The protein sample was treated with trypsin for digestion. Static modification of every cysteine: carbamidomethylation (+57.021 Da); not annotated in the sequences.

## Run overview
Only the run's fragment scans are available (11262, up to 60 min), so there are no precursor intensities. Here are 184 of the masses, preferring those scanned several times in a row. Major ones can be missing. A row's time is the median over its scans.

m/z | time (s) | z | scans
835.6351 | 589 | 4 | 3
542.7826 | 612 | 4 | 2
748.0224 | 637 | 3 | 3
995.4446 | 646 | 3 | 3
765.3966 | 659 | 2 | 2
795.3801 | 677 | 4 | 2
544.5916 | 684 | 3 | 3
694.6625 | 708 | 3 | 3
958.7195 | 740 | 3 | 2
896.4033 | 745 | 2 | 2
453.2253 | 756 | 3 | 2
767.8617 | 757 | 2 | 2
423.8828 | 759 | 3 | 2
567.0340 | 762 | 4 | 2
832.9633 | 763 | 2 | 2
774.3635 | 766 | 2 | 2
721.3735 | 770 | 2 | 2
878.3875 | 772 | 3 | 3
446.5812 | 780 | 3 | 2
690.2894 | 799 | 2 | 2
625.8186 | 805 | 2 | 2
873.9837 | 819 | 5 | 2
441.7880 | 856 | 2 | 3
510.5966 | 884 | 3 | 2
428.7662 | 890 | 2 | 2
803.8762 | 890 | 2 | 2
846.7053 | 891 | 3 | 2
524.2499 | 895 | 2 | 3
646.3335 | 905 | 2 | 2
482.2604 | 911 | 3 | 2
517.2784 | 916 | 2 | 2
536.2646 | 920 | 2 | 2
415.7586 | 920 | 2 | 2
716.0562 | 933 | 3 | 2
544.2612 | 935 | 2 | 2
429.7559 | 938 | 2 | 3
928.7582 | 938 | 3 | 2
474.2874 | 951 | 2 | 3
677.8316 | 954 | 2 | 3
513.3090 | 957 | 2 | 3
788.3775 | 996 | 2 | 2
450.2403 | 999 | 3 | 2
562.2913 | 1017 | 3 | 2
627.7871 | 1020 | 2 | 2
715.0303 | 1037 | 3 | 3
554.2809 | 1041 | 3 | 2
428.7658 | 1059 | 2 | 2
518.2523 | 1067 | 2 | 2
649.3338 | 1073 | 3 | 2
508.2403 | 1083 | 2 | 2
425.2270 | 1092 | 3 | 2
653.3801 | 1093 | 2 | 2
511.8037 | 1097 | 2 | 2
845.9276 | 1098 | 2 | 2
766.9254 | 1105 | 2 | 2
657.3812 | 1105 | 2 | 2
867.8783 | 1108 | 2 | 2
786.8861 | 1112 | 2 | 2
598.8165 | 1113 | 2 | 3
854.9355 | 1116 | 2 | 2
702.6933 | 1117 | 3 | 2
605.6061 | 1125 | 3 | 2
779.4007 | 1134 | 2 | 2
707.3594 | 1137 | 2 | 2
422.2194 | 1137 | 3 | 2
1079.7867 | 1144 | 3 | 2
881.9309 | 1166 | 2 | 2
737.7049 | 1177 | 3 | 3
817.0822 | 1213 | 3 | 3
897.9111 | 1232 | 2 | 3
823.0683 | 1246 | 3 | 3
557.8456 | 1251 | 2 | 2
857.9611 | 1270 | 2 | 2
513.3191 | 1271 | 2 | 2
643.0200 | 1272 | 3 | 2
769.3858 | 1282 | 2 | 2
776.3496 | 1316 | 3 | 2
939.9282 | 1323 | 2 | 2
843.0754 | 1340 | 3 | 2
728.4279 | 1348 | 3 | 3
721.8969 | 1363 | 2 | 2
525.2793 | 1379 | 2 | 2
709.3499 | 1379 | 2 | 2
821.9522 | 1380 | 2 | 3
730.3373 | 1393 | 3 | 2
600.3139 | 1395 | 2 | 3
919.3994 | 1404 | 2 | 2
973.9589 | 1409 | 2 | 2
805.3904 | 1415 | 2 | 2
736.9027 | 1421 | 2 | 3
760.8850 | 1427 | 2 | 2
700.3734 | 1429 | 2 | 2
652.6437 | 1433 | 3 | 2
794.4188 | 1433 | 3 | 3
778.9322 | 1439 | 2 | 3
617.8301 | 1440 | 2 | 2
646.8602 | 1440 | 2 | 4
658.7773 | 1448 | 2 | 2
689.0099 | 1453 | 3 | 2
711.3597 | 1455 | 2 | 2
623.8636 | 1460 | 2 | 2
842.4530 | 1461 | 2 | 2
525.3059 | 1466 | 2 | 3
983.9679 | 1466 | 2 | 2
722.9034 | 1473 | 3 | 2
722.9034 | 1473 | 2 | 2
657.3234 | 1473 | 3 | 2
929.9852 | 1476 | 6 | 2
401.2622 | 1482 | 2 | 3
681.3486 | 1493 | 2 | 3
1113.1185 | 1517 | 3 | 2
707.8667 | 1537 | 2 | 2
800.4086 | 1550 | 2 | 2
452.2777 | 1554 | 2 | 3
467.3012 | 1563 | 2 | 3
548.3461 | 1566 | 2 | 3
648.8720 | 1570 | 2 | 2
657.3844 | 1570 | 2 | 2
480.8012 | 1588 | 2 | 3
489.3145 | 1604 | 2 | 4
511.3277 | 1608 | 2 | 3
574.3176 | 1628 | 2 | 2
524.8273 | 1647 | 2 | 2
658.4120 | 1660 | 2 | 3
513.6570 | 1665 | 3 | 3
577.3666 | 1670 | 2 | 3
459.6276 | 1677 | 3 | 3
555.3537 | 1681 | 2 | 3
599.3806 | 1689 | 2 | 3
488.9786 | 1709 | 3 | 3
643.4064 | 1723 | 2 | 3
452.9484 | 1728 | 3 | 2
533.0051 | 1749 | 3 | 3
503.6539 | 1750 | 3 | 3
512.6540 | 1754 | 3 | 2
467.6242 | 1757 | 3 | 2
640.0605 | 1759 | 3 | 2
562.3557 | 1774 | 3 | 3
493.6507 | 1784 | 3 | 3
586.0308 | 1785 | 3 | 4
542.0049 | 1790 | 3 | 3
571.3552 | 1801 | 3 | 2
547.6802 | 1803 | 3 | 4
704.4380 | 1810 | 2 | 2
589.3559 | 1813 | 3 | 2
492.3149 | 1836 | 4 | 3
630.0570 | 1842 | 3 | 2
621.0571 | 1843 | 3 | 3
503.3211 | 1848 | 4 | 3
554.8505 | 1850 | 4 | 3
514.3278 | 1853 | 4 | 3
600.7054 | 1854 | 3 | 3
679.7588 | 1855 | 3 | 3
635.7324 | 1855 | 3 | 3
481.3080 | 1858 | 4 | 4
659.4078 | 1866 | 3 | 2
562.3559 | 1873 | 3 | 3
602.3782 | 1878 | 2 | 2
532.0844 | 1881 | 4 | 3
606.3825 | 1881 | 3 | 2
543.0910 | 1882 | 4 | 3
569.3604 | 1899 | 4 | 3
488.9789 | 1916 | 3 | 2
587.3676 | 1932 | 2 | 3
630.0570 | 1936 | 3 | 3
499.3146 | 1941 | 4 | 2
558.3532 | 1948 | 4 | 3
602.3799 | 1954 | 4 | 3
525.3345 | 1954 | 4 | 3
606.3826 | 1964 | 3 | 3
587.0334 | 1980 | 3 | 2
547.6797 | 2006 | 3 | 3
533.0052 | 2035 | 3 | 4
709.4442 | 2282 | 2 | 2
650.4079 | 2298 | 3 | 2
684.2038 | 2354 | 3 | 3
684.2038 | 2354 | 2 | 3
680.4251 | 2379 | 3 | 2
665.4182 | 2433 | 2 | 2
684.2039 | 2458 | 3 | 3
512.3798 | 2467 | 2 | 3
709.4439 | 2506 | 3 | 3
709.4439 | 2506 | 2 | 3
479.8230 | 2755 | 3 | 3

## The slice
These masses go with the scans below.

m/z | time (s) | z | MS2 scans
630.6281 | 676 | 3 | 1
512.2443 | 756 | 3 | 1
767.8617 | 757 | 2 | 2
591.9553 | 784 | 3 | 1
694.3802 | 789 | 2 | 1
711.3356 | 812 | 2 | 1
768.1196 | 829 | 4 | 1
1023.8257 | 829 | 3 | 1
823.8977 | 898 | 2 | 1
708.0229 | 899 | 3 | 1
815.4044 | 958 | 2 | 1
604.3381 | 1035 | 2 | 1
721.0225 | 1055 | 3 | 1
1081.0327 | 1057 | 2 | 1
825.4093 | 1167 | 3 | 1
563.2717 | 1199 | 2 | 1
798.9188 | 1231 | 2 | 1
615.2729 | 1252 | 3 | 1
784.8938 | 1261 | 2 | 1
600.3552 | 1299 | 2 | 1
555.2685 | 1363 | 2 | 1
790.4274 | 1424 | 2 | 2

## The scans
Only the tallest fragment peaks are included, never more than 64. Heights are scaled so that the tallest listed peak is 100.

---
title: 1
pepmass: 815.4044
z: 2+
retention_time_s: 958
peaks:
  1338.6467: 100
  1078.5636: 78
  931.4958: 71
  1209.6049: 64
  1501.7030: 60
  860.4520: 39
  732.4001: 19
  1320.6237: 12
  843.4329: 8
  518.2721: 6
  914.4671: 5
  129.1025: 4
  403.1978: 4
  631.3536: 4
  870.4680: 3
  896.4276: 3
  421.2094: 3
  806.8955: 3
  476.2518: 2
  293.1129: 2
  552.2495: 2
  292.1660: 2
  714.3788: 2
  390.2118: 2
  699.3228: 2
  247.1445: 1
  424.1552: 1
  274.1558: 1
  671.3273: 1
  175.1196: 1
Best hit: KYEMFAQTLQQSR (confidence 0.99)
Ions assigned: 175.1196 y1; 390.2118 y3; 518.2721 y4; 631.3536 y5; 732.4001 y6; 860.4520 y7; 931.4958 y8; 1078.5636 y9; 1209.6049 y10; 1338.6467 y11; 1501.7030 y12; 292.1660 b2; 421.2094 b3; 552.2495 b4; 699.3228 b5; 843.4329 y7-NH3; 914.4671 y8-NH3; 1320.6237 y11-H2O; 274.1558 b2-H2O; 403.1978 b3-H2O; 671.3273 a5; 806.8955 prec-NH3^2; 293.1129 int(YE); 424.1552 int(YEM)

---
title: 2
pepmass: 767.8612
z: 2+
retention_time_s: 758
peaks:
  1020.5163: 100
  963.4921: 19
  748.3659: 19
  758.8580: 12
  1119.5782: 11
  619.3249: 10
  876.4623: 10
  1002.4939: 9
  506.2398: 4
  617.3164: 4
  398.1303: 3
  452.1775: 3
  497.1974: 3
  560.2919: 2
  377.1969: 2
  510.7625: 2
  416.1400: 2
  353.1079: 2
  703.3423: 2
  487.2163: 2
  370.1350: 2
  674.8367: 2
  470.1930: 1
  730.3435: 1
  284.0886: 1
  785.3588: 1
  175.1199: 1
Best hit: EGDNVGSKEIEMAR (confidence 0.99)
Ions assigned: 175.1199 y1; 377.1969 y3; 506.2398 y4; 619.3249 y5; 748.3659 y6; 876.4623 y7; 963.4921 y8; 1020.5163 y9; 510.7625 y9^2; 1119.5782 y10; 560.2919 y10^2; 617.3164 y11^2; 674.8367 y12^2; 703.3423 y13^2; 416.1400 b4; 284.0886 b3-H2O; 398.1303 b4-H2O; 497.1974 b5-H2O; 758.8580 prec-H2O^2

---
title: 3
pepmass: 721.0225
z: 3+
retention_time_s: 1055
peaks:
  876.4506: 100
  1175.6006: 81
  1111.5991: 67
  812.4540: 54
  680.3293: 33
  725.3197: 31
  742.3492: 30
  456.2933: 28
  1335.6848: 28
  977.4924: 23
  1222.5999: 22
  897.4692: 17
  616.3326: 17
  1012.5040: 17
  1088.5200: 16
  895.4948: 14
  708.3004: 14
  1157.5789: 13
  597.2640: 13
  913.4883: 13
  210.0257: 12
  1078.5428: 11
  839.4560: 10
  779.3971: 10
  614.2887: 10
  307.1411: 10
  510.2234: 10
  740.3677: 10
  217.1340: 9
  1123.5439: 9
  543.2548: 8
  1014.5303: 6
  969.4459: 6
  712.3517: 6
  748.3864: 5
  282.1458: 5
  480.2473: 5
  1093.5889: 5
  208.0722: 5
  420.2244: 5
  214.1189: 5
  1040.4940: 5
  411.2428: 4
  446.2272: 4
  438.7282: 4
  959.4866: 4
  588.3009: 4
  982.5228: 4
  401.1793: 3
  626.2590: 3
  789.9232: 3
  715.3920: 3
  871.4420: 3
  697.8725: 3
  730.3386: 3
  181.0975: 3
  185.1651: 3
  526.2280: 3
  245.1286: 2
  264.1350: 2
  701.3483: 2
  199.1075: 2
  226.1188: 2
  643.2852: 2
Best hit: VNAGSNAQPFPTTPVGIM[Oxidation]SEK (confidence 0.99)
Ions assigned: 510.2234 y4; 680.3293 y6; 779.3971 y7; 876.4506 y8; 438.7282 y8^2; 977.4924 y9; 1078.5428 y10; 1175.6006 y11; 588.3009 y11^2; 214.1189 b2; 543.2548 b6; 614.2887 b7; 742.3492 b8; 446.2272 y4-CH4SO; 616.3326 y6-CH4SO; 812.4540 y8-CH4SO; 959.4866 y9-H2O; 480.2473 y9-H2O^2; 1111.5991 y11-CH4SO; 1157.5789 y11-H2O; 526.2280 b6-NH3; 597.2640 b7-NH3; 725.3197 b8-NH3; 969.4459 b10-NH3; 181.0975 int(PT-H2O); 199.1075 int(PT); 217.1340 int(PF-CO); 226.1188 int(QP); 245.1286 int(PF); 401.1793 int(SNAQ)

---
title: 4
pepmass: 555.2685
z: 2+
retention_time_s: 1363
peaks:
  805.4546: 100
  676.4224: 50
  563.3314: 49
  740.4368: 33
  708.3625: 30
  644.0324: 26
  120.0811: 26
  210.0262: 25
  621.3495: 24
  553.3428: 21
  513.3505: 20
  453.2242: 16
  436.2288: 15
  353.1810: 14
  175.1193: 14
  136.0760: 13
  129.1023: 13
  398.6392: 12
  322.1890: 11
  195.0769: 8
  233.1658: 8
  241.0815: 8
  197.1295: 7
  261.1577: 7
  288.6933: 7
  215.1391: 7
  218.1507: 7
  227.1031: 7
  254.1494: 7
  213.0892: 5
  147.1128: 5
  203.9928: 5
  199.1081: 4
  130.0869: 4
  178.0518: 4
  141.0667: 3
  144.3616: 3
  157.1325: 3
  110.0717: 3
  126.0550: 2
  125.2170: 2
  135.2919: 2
Best hit: unknown

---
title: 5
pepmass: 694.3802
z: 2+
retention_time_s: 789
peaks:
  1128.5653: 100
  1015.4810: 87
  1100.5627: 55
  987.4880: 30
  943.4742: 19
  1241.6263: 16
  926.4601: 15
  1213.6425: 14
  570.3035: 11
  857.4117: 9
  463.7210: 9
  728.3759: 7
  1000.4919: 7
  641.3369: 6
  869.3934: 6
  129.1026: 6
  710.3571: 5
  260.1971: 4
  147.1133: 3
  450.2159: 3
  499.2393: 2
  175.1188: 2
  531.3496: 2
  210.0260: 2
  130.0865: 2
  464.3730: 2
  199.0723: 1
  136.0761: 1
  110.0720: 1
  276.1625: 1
Best hit: RAVAGDASESALLK (confidence 0.99)
Ions assigned: 147.1133 y1; 260.1971 y2; 531.3496 y5; 570.3035 b6; 641.3369 b7; 728.3759 b8; 857.4117 b9; 1015.4810 b11; 1128.5653 b12; 129.1026 y1-H2O; 130.0865 y1-NH3; 1213.6425 y13-H2O; 710.3571 b8-H2O; 463.7210 b10-H2O^2; 499.2393 b11-H2O^2; 987.4880 a11; 1100.5627 a12

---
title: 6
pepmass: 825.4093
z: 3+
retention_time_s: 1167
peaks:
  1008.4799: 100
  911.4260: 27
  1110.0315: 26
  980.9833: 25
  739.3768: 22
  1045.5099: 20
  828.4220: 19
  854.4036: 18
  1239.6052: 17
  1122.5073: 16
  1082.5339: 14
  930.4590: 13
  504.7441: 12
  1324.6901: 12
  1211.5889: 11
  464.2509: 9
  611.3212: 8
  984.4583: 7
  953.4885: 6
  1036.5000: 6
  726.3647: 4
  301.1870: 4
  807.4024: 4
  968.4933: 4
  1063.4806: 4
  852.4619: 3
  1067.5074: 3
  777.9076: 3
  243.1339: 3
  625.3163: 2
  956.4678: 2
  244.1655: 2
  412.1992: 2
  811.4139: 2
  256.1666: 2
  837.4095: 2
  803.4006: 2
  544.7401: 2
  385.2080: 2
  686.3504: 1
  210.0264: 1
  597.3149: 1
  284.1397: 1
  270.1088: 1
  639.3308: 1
Best hit: AALEETGRPWQLNPGDGAFYGPK (confidence 0.99)
Ions assigned: 244.1655 y2; 301.1870 y3; 464.2509 y4; 611.3212 y5; 739.3768 y7; 854.4036 y8; 911.4260 y9; 1008.4799 y10; 504.7441 y10^2; 930.4590 y17^2; 980.9833 y18^2; 1045.5099 y19^2; 1110.0315 y20^2; 256.1666 b3; 385.2080 b4; 828.4220 b8; 1239.6052 b11; 1036.5000 y19-H2O^2; 243.1339 int(LE); 270.1088 int(PGD); 284.1397 int(PW); 412.1992 int(PWQ)

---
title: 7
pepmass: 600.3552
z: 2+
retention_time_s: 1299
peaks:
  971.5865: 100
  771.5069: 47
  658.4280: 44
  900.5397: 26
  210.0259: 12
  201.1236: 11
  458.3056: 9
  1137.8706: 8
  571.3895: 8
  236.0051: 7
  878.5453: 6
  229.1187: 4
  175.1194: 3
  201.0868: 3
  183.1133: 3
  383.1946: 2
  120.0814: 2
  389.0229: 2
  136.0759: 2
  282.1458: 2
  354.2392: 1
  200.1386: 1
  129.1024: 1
Best hit: EVAELSLGLIR (confidence 0.99)
Ions assigned: 175.1194 y1; 458.3056 y4; 571.3895 y5; 658.4280 y6; 771.5069 y7; 900.5397 y8; 971.5865 y9; 229.1187 b2; 282.1458 b3-H2O; 201.1236 a2; 201.0868 int(AE)

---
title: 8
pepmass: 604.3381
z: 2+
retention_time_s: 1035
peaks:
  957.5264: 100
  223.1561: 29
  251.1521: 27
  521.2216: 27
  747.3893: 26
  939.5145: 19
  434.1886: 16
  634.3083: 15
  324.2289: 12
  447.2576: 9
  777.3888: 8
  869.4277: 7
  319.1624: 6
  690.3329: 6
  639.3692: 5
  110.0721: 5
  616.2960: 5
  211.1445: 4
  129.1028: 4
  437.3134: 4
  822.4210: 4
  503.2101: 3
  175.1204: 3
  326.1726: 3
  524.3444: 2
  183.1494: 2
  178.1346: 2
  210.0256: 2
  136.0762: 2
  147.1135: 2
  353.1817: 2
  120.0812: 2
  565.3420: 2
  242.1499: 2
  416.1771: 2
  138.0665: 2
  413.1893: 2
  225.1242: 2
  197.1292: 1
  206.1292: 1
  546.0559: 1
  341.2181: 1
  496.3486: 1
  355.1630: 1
Best hit: HLPILLSN[Deamidated]GDK (confidence 0.98)
Ions assigned: 147.1135 y1; 319.1624 y3; 434.1886 y4; 521.2216 y5; 634.3083 y6; 747.3893 y7; 957.5264 y9; 251.1521 b2; 129.1028 y1-H2O; 416.1771 y4-H2O; 503.2101 y5-H2O; 616.2960 y6-H2O; 939.5145 y9-H2O; 223.1561 a2; 183.1494 int(LP-CO); 211.1445 int(LP); 324.2289 int(LPI); 437.3134 int(LPIL); 524.3444 int(PILLS); 639.3692 int(PILLSN[Deamidated]); 110.0721 imm(H)

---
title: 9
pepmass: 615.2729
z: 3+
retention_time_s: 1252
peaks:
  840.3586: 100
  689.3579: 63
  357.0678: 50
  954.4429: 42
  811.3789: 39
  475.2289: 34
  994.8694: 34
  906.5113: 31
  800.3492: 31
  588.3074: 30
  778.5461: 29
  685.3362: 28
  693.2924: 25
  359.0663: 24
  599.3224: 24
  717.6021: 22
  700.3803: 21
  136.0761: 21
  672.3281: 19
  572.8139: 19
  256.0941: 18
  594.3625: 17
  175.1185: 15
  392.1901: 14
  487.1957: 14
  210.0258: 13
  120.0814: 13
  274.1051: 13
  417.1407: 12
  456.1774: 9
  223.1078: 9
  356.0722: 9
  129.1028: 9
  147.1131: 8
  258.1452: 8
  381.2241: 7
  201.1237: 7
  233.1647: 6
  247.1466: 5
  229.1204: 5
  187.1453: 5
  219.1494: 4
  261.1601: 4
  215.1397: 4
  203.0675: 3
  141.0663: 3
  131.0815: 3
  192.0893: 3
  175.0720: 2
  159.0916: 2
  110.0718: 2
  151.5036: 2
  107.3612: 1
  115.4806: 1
Best hit: unidentified

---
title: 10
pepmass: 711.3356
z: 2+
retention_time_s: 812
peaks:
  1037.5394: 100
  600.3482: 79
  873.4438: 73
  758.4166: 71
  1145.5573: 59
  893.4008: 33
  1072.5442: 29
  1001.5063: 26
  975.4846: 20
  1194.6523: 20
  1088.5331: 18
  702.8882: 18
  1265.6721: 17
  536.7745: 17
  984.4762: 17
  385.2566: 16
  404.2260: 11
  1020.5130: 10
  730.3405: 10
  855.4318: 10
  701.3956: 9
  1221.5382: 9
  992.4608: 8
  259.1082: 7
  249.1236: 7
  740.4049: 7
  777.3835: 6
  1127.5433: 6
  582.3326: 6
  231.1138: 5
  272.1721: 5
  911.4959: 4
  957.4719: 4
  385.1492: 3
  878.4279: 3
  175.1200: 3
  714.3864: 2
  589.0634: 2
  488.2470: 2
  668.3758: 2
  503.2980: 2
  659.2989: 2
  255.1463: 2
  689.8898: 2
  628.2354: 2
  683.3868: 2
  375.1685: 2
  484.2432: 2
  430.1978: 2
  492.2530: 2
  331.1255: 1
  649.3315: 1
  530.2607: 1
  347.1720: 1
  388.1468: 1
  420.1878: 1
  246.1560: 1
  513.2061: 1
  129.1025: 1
Best hit: EFGSQDGTPVGTAR (confidence 0.99)
Ions assigned: 175.1200 y1; 246.1560 y2; 404.2260 y4; 503.2980 y5; 600.3482 y6; 701.3956 y7; 758.4166 y8; 873.4438 y9; 1001.5063 y10; 1088.5331 y11; 1145.5573 y12; 582.3326 y6-H2O; 683.3868 y7-H2O; 740.4049 y8-H2O; 855.4318 y9-H2O; 984.4762 y10-NH3; 492.2530 y10-H2O^2; 1127.5433 y12-H2O; 259.1082 b2-H2O; 249.1236 a2; 331.1255 int(SQD); 388.1468 int(GSQD); 420.1878 int(FGSQ)

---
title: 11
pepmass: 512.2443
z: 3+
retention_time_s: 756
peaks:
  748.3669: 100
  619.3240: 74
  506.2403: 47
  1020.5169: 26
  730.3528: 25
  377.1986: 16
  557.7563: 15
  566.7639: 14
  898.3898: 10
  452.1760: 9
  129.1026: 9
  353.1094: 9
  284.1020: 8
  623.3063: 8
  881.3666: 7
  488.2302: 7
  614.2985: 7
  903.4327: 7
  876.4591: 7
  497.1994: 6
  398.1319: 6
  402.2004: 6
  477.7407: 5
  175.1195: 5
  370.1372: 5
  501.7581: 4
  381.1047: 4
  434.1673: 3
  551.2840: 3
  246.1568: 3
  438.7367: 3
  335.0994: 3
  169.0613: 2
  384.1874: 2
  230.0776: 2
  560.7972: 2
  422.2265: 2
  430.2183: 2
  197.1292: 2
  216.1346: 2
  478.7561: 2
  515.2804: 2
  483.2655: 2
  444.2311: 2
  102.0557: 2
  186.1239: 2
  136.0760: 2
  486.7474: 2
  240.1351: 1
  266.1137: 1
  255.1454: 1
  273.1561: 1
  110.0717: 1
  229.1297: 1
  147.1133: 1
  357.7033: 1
The same neutral mass as scan 2, in a different charge state and at about the same time. Shared peaks include scan 2's y1, y3, y4, y5, y6, y7 and y9.
Best hit: EGDNVGSKEIEMAR (confidence 0.99)
Ions assigned: 175.1195 y1; 246.1568 y2; 377.1986 y3; 506.2403 y4; 619.3240 y5; 748.3669 y6; 876.4591 y7; 438.7367 y7^2; 1020.5169 y9; 229.1297 y2-NH3; 488.2302 y4-H2O; 730.3528 y6-H2O; 430.2183 y7-NH3^2; 501.7581 y9-H2O^2; 169.0613 b2-H2O; 398.1319 b4-H2O; 497.1994 b5-H2O; 898.3898 b9-H2O; 102.0557 a1; 216.1346 int(SK); 230.0776 int(DN); 255.1454 int(GSK-H2O); 273.1561 int(GSK); 402.2004 int(GSKE)

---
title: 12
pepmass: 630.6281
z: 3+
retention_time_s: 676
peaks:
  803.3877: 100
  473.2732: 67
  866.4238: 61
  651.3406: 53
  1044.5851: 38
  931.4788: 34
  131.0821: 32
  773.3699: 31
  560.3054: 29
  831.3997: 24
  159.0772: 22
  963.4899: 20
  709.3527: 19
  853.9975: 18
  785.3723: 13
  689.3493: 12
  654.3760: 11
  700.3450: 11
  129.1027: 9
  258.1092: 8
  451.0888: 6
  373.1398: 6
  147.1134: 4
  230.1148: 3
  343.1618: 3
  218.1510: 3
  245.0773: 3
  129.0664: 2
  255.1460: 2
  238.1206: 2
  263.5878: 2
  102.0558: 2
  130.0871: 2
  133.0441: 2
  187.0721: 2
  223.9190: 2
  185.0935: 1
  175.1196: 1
Best hit: SAADEDGAELKNESPGTAK (confidence 0.99)
Ions assigned: 147.1134 y1; 218.1510 y2; 473.2732 y5; 560.3054 y6; 689.3493 y7; 803.3877 y8; 931.4788 y9; 651.3406 y13^2; 773.3699 y15^2; 159.0772 b2; 230.1148 b3; 129.1027 y1-H2O; 130.0871 y1-NH3; 700.3450 y14-NH3^2; 131.0821 a2; 129.0664 int(GA); 185.0935 int(SP); 187.0721 int(AD); 245.0773 int(DE); 258.1092 int(AAD); 343.1618 int(SPGT); 373.1398 int(EDGA); 102.0558 imm(E)

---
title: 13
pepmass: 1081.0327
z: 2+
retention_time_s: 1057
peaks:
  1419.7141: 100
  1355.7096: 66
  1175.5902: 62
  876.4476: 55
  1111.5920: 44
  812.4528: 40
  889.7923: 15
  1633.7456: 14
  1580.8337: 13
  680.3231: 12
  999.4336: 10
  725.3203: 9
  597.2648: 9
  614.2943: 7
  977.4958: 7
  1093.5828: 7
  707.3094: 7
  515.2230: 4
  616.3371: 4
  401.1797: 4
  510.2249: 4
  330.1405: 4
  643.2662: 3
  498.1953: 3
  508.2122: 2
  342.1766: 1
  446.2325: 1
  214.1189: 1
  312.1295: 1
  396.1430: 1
The same neutral mass as scan 3, at another charge and at about the same time. Recurring here: that scan's b2, b7, y4, y6, y8, y9 and y11.
Best hit: VNAGSNAQPFPTTPVGIM[Oxidation]SEK (confidence 0.90)
Ions assigned: 510.2249 y4; 680.3231 y6; 876.4476 y8; 977.4958 y9; 1175.5902 y11; 1419.7141 y13; 214.1189 b2; 342.1766 b4; 614.2943 b7; 812.4528 y8-CH4SO; 1111.5920 y11-CH4SO; 1355.7096 y13-CH4SO; 597.2648 b7-NH3; 725.3203 b8-NH3; 330.1405 int(NAGS); 401.1797 int(SNAQ)

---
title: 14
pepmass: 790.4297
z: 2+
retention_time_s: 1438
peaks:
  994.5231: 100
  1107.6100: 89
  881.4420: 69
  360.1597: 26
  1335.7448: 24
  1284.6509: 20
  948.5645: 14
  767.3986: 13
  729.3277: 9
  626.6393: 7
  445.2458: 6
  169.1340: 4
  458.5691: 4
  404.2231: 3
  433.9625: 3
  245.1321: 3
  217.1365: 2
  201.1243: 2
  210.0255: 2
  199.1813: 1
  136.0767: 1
Best hit: LMDIIINSLYTQR (confidence 0.99)
Ions assigned: 404.2231 y3; 767.3986 y6; 881.4420 y7; 994.5231 y8; 1107.6100 y9; 1335.7448 y11; 245.1321 b2; 360.1597 b3; 217.1365 a2; 201.1243 int(SL); 136.0767 imm(Y)

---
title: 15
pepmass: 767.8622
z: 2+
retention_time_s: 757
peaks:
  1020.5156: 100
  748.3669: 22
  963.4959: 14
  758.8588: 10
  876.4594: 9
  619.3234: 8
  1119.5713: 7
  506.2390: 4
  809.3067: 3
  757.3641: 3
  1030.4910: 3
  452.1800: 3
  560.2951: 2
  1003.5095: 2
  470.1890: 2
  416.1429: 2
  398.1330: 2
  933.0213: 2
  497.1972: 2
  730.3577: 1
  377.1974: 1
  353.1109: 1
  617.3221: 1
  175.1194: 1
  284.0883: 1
The same neutral mass as scan 11, at another charge and at about the same time. Shared peaks include scan 11's y1, y3, y4, y5, y6, y7 and y9.
Best hit: EGDNVGSKEIEMAR (confidence 0.99)
Ions assigned: 175.1194 y1; 377.1974 y3; 506.2390 y4; 619.3234 y5; 748.3669 y6; 876.4594 y7; 963.4959 y8; 1020.5156 y9; 560.2951 y10^2; 617.3221 y11^2; 416.1429 b4; 730.3577 y6-H2O; 284.0883 b3-H2O; 398.1330 b4-H2O; 497.1972 b5-H2O; 758.8588 prec-H2O^2

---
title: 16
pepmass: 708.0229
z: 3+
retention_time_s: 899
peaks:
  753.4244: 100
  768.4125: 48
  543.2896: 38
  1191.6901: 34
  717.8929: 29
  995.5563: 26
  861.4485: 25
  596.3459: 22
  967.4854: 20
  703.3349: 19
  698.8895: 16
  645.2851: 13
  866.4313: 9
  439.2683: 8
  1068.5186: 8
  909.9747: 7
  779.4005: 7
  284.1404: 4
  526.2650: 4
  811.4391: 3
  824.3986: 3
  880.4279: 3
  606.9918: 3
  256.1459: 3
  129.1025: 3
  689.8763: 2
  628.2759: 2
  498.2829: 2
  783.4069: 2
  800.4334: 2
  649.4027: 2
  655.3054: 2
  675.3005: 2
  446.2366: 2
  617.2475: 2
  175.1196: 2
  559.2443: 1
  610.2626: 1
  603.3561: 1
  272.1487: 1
Best hit: ESSPWTGGEPVGGKPIPPSSR (confidence 0.99)
Ions assigned: 175.1196 y1; 446.2366 y4; 543.2896 y5; 272.1487 y5^2; 753.4244 y7; 995.5563 y10; 498.2829 y10^2; 1191.6901 y12; 596.3459 y12^2; 717.8929 y15^2; 768.4125 y16^2; 861.4485 y17^2; 909.9747 y18^2; 606.9918 y18^3; 526.2650 y5-NH3; 256.1459 int(PW-CO); 284.1404 int(PW); 439.2683 int(PVGGK); 628.2759 int(PWTGGE)

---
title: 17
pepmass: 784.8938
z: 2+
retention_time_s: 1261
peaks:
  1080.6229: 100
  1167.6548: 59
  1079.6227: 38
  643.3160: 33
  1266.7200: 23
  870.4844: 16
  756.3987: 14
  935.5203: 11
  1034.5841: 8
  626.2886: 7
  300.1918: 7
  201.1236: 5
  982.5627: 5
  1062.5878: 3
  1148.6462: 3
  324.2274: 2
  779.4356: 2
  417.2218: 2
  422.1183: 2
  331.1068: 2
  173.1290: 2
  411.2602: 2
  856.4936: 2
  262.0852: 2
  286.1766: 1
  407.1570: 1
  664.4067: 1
Best hit: TCCLVGVDQYLLK (confidence 0.90)
Ions assigned: 664.4067 y5; 779.4356 y6; 935.5203 y8; 1034.5841 y9; 262.0852 b2; 422.1183 b3

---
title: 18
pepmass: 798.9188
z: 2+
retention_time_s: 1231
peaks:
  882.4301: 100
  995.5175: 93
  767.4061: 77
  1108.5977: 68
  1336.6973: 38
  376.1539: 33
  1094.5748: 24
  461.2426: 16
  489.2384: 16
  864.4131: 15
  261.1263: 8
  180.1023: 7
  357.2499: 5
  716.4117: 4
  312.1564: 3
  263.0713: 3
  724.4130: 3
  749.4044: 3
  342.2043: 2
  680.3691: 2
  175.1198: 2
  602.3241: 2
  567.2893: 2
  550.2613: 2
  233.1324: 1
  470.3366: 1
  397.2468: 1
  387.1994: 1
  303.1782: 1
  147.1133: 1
Best hit: LM[Oxidation]DIIIN[Deamidated]SLYTQR (confidence 0.99)
Ions assigned: 175.1198 y1; 303.1782 y2; 567.2893 y4; 680.3691 y5; 767.4061 y6; 882.4301 y7; 995.5175 y8; 1108.5977 y9; 1336.6973 y11; 261.1263 b2; 376.1539 b3; 489.2384 b4; 602.3241 b5; 387.1994 y3-NH3; 550.2613 y4-NH3; 749.4044 y6-H2O; 864.4131 y7-H2O; 312.1564 b3-CH4SO; 233.1324 a2; 461.2426 a4; 263.0713 int(M[Oxidation]D); 342.2043 int(DII)

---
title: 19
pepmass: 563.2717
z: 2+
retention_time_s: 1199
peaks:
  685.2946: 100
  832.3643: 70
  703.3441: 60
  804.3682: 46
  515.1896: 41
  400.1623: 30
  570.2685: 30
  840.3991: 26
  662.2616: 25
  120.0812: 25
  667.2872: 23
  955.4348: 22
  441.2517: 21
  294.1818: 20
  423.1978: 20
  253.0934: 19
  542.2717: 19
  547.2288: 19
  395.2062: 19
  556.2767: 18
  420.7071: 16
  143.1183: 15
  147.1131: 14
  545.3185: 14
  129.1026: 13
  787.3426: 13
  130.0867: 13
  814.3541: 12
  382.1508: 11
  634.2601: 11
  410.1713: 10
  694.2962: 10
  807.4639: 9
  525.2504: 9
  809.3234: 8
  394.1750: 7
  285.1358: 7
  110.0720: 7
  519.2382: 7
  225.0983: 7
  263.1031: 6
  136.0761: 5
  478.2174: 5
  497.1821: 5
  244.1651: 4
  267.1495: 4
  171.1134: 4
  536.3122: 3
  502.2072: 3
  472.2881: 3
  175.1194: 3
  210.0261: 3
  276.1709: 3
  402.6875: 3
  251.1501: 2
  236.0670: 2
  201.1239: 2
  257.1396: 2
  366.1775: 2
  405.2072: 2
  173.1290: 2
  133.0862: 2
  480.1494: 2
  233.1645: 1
Best hit: GLDHFDFFK (confidence 0.99)
Ions assigned: 147.1131 y1; 294.1818 y2; 441.2517 y3; 556.2767 y4; 703.3441 y5; 840.3991 y6; 420.7071 y6^2; 955.4348 y7; 478.2174 y7^2; 171.1134 b2; 423.1978 b4; 570.2685 b5; 685.2946 b6; 832.3643 b7; 129.1026 y1-H2O; 130.0867 y1-NH3; 276.1709 y2-H2O; 667.2872 b6-H2O; 814.3541 b7-H2O; 143.1183 a2; 395.2062 a4; 542.2717 a5; 804.3682 a7; 225.0983 int(DH-CO); 253.0934 int(DH); 257.1396 int(HF-CO); 263.1031 int(FD); 285.1358 int(HF); 366.1775 int(LDH); 400.1623 int(DHF); 410.1713 int(FDF); 515.1896 int(DHFD); 547.2288 int(HFDF); 110.0720 imm(H); 120.0812 imm(F)

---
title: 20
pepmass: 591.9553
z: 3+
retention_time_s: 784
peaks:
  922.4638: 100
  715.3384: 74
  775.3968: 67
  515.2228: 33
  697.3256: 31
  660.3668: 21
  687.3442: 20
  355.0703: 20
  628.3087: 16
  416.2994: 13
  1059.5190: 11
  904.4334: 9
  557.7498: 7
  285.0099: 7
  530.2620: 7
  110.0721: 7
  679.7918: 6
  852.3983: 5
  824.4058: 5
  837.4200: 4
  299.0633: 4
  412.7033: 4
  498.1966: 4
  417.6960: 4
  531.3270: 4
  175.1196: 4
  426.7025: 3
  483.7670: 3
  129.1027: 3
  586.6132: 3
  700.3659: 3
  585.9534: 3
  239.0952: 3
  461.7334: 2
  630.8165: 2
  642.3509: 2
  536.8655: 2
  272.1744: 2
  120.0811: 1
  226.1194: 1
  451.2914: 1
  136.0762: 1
Best hit: RGEGDLSHFDEDKLR (confidence 0.99)
Ions assigned: 175.1196 y1; 416.2994 y3; 531.3270 y4; 660.3668 y5; 775.3968 y6; 922.4638 y7; 461.7334 y7^2; 1059.5190 y8; 530.2620 y8^2; 515.2228 b5; 628.3087 b6; 715.3384 b7; 852.3983 b8; 426.7025 b8^2; 557.7498 b10^2; 679.7918 b12^2; 498.1966 b5-NH3; 697.3256 b7-H2O; 417.6960 b8-H2O^2; 687.3442 a7; 824.4058 a8; 585.9534 prec-H2O^3; 110.0721 imm(H); 120.0811 imm(F)

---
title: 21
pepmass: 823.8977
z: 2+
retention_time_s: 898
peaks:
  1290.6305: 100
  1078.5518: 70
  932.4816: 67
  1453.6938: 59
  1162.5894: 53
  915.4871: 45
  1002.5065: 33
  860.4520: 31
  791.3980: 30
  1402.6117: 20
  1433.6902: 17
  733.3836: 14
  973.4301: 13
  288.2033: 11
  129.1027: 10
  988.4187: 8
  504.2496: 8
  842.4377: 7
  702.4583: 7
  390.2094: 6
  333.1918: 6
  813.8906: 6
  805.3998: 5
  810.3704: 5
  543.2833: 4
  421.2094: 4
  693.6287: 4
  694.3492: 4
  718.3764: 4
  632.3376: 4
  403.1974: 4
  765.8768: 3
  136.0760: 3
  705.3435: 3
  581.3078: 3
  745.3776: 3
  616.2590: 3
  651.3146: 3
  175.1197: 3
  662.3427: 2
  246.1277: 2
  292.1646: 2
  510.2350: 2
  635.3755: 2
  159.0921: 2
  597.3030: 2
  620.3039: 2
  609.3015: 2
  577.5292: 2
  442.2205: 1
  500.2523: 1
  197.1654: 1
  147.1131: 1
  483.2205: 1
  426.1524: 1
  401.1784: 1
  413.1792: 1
Compared with scan 1, the neutral mass is about 16.99 Da heavier. Shared peaks include scan 1's b2, b3, y1 and y3.
Best hit: KYEM[Oxidation]FAQTLQ[Deamidated]QSR (confidence 0.95)
Ions assigned: 175.1197 y1; 390.2094 y3; 632.3376 y5; 733.3836 y6; 932.4816 y8; 292.1646 b2; 421.2094 b3; 1162.5894 y10-CH4SO; 403.1974 b3-H2O; 504.2496 b4-CH4SO; 651.3146 b5-CH4SO; 136.0760 imm(Y)

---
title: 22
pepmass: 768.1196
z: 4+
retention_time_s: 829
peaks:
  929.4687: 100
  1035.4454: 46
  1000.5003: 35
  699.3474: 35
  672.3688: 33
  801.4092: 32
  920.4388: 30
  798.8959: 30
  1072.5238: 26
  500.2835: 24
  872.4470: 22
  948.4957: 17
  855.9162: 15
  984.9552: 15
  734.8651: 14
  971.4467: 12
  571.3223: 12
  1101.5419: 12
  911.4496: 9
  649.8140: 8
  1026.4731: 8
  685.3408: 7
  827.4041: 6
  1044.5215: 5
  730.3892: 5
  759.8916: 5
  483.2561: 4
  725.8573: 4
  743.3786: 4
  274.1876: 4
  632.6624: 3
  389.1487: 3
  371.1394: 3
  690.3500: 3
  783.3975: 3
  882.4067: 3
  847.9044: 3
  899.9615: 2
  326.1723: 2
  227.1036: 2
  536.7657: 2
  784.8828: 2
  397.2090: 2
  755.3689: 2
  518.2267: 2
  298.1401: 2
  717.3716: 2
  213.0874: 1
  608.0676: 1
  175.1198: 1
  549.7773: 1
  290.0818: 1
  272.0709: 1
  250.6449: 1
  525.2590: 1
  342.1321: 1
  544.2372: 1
Best hit: REEEKTVEAPEVAQGGEETAGAETAPEVR (confidence 0.99)
Ions assigned: 175.1198 y1; 274.1876 y2; 500.2835 y4; 250.6449 y4^2; 571.3223 y5; 672.3688 y6; 801.4092 y7; 929.4687 y9; 1000.5003 y10; 1101.5419 y11; 544.2372 b4; 872.4470 b7; 1072.5238 b9; 536.7657 b9^2; 649.8140 b11^2; 699.3474 b12^2; 734.8651 b13^2; 798.8959 b14^2; 827.4041 b15^2; 855.9162 b16^2; 920.4388 b17^2; 984.9552 b18^2; 483.2561 y4-NH3; 783.3975 y7-H2O; 911.4496 y9-H2O; 755.3689 b6-H2O; 690.3500 b12-H2O^2; 725.8573 b13-H2O^2; 1026.4731 b19-H2O^2; 227.1036 int(PE); 298.1401 int(EAP); 326.1723 int(PEV); 397.2090 int(VEAP)

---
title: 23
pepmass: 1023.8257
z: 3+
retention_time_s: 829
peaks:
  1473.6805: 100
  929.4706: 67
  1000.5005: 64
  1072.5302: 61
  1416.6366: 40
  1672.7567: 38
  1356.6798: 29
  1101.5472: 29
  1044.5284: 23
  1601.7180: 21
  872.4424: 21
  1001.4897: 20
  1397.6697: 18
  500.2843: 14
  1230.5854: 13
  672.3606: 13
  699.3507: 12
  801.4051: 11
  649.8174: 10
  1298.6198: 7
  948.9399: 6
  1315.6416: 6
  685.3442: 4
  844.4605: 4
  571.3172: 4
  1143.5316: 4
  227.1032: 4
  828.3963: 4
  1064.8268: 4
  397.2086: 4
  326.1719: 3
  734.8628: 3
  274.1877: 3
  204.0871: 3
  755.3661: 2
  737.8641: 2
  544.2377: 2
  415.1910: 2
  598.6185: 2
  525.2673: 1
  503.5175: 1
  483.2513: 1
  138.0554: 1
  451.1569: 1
The same neutral mass as scan 22, at another charge and at about the same time. Recurring here: that scan's y2, y4, y5, y6, y7, y9, y10 and y11.
Best hit: REEEKTVEAPEVAQGGEETAGAETAPEVR (confidence 0.99)
Ions assigned: 274.1877 y2; 500.2843 y4; 571.3172 y5; 672.3606 y6; 801.4051 y7; 929.4706 y9; 1000.5005 y10; 1101.5472 y11; 1230.5854 y12; 1416.6366 y14; 1473.6805 y15; 1601.7180 y16; 1672.7567 y17; 415.1910 b3; 544.2377 b4; 872.4424 b7; 1001.4897 b8; 1072.5302 b9; 1298.6198 b11; 649.8174 b11^2; 1397.6697 b12; 699.3507 b12^2; 734.8628 b13^2; 483.2513 y4-NH3; 755.3661 b6-H2O; 1044.5284 a9; 227.1032 int(PE); 326.1719 int(PEV); 397.2086 int(VEAP); 525.2673 int(PEVAQ)

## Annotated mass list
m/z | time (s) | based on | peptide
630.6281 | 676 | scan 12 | SAADEDGAELKNESPGTAK
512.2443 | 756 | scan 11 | EGDNVGSKEIEMAR
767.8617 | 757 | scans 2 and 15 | EGDNVGSKEIEMAR
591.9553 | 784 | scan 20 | RGEGDLSHFDEDKLR
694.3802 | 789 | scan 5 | RAVAGDASESALLK
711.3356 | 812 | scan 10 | EFGSQDGTPVGTAR
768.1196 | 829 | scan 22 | REEEKTVEAPEVAQGGEETAGAETAPEVR
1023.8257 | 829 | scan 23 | REEEKTVEAPEVAQGGEETAGAETAPEVR
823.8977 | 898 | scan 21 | KYEM[Oxidation]FAQTLQ[Deamidated]QSR
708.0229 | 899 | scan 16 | ESSPWTGGEPVGGKPIPPSSR
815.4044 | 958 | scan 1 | KYEMFAQTLQQSR
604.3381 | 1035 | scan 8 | HLPILLSN[Deamidated]GDK
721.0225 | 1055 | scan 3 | VNAGSNAQPFPTTPVGIM[Oxidation]SEK
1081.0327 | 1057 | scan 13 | VNAGSNAQPFPTTPVGIM[Oxidation]SEK
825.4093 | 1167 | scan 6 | AALEETGRPWQLNPGDGAFYGPK
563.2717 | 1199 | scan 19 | GLDHFDFFK
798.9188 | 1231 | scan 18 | LM[Oxidation]DIIIN[Deamidated]SLYTQR
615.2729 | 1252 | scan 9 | unlabelled
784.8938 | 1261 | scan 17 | TCCLVGVDQYLLK
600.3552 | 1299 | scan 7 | EVAELSLGLIR
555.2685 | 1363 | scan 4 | unlabelled
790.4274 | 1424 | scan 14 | LMDIIINSLYTQR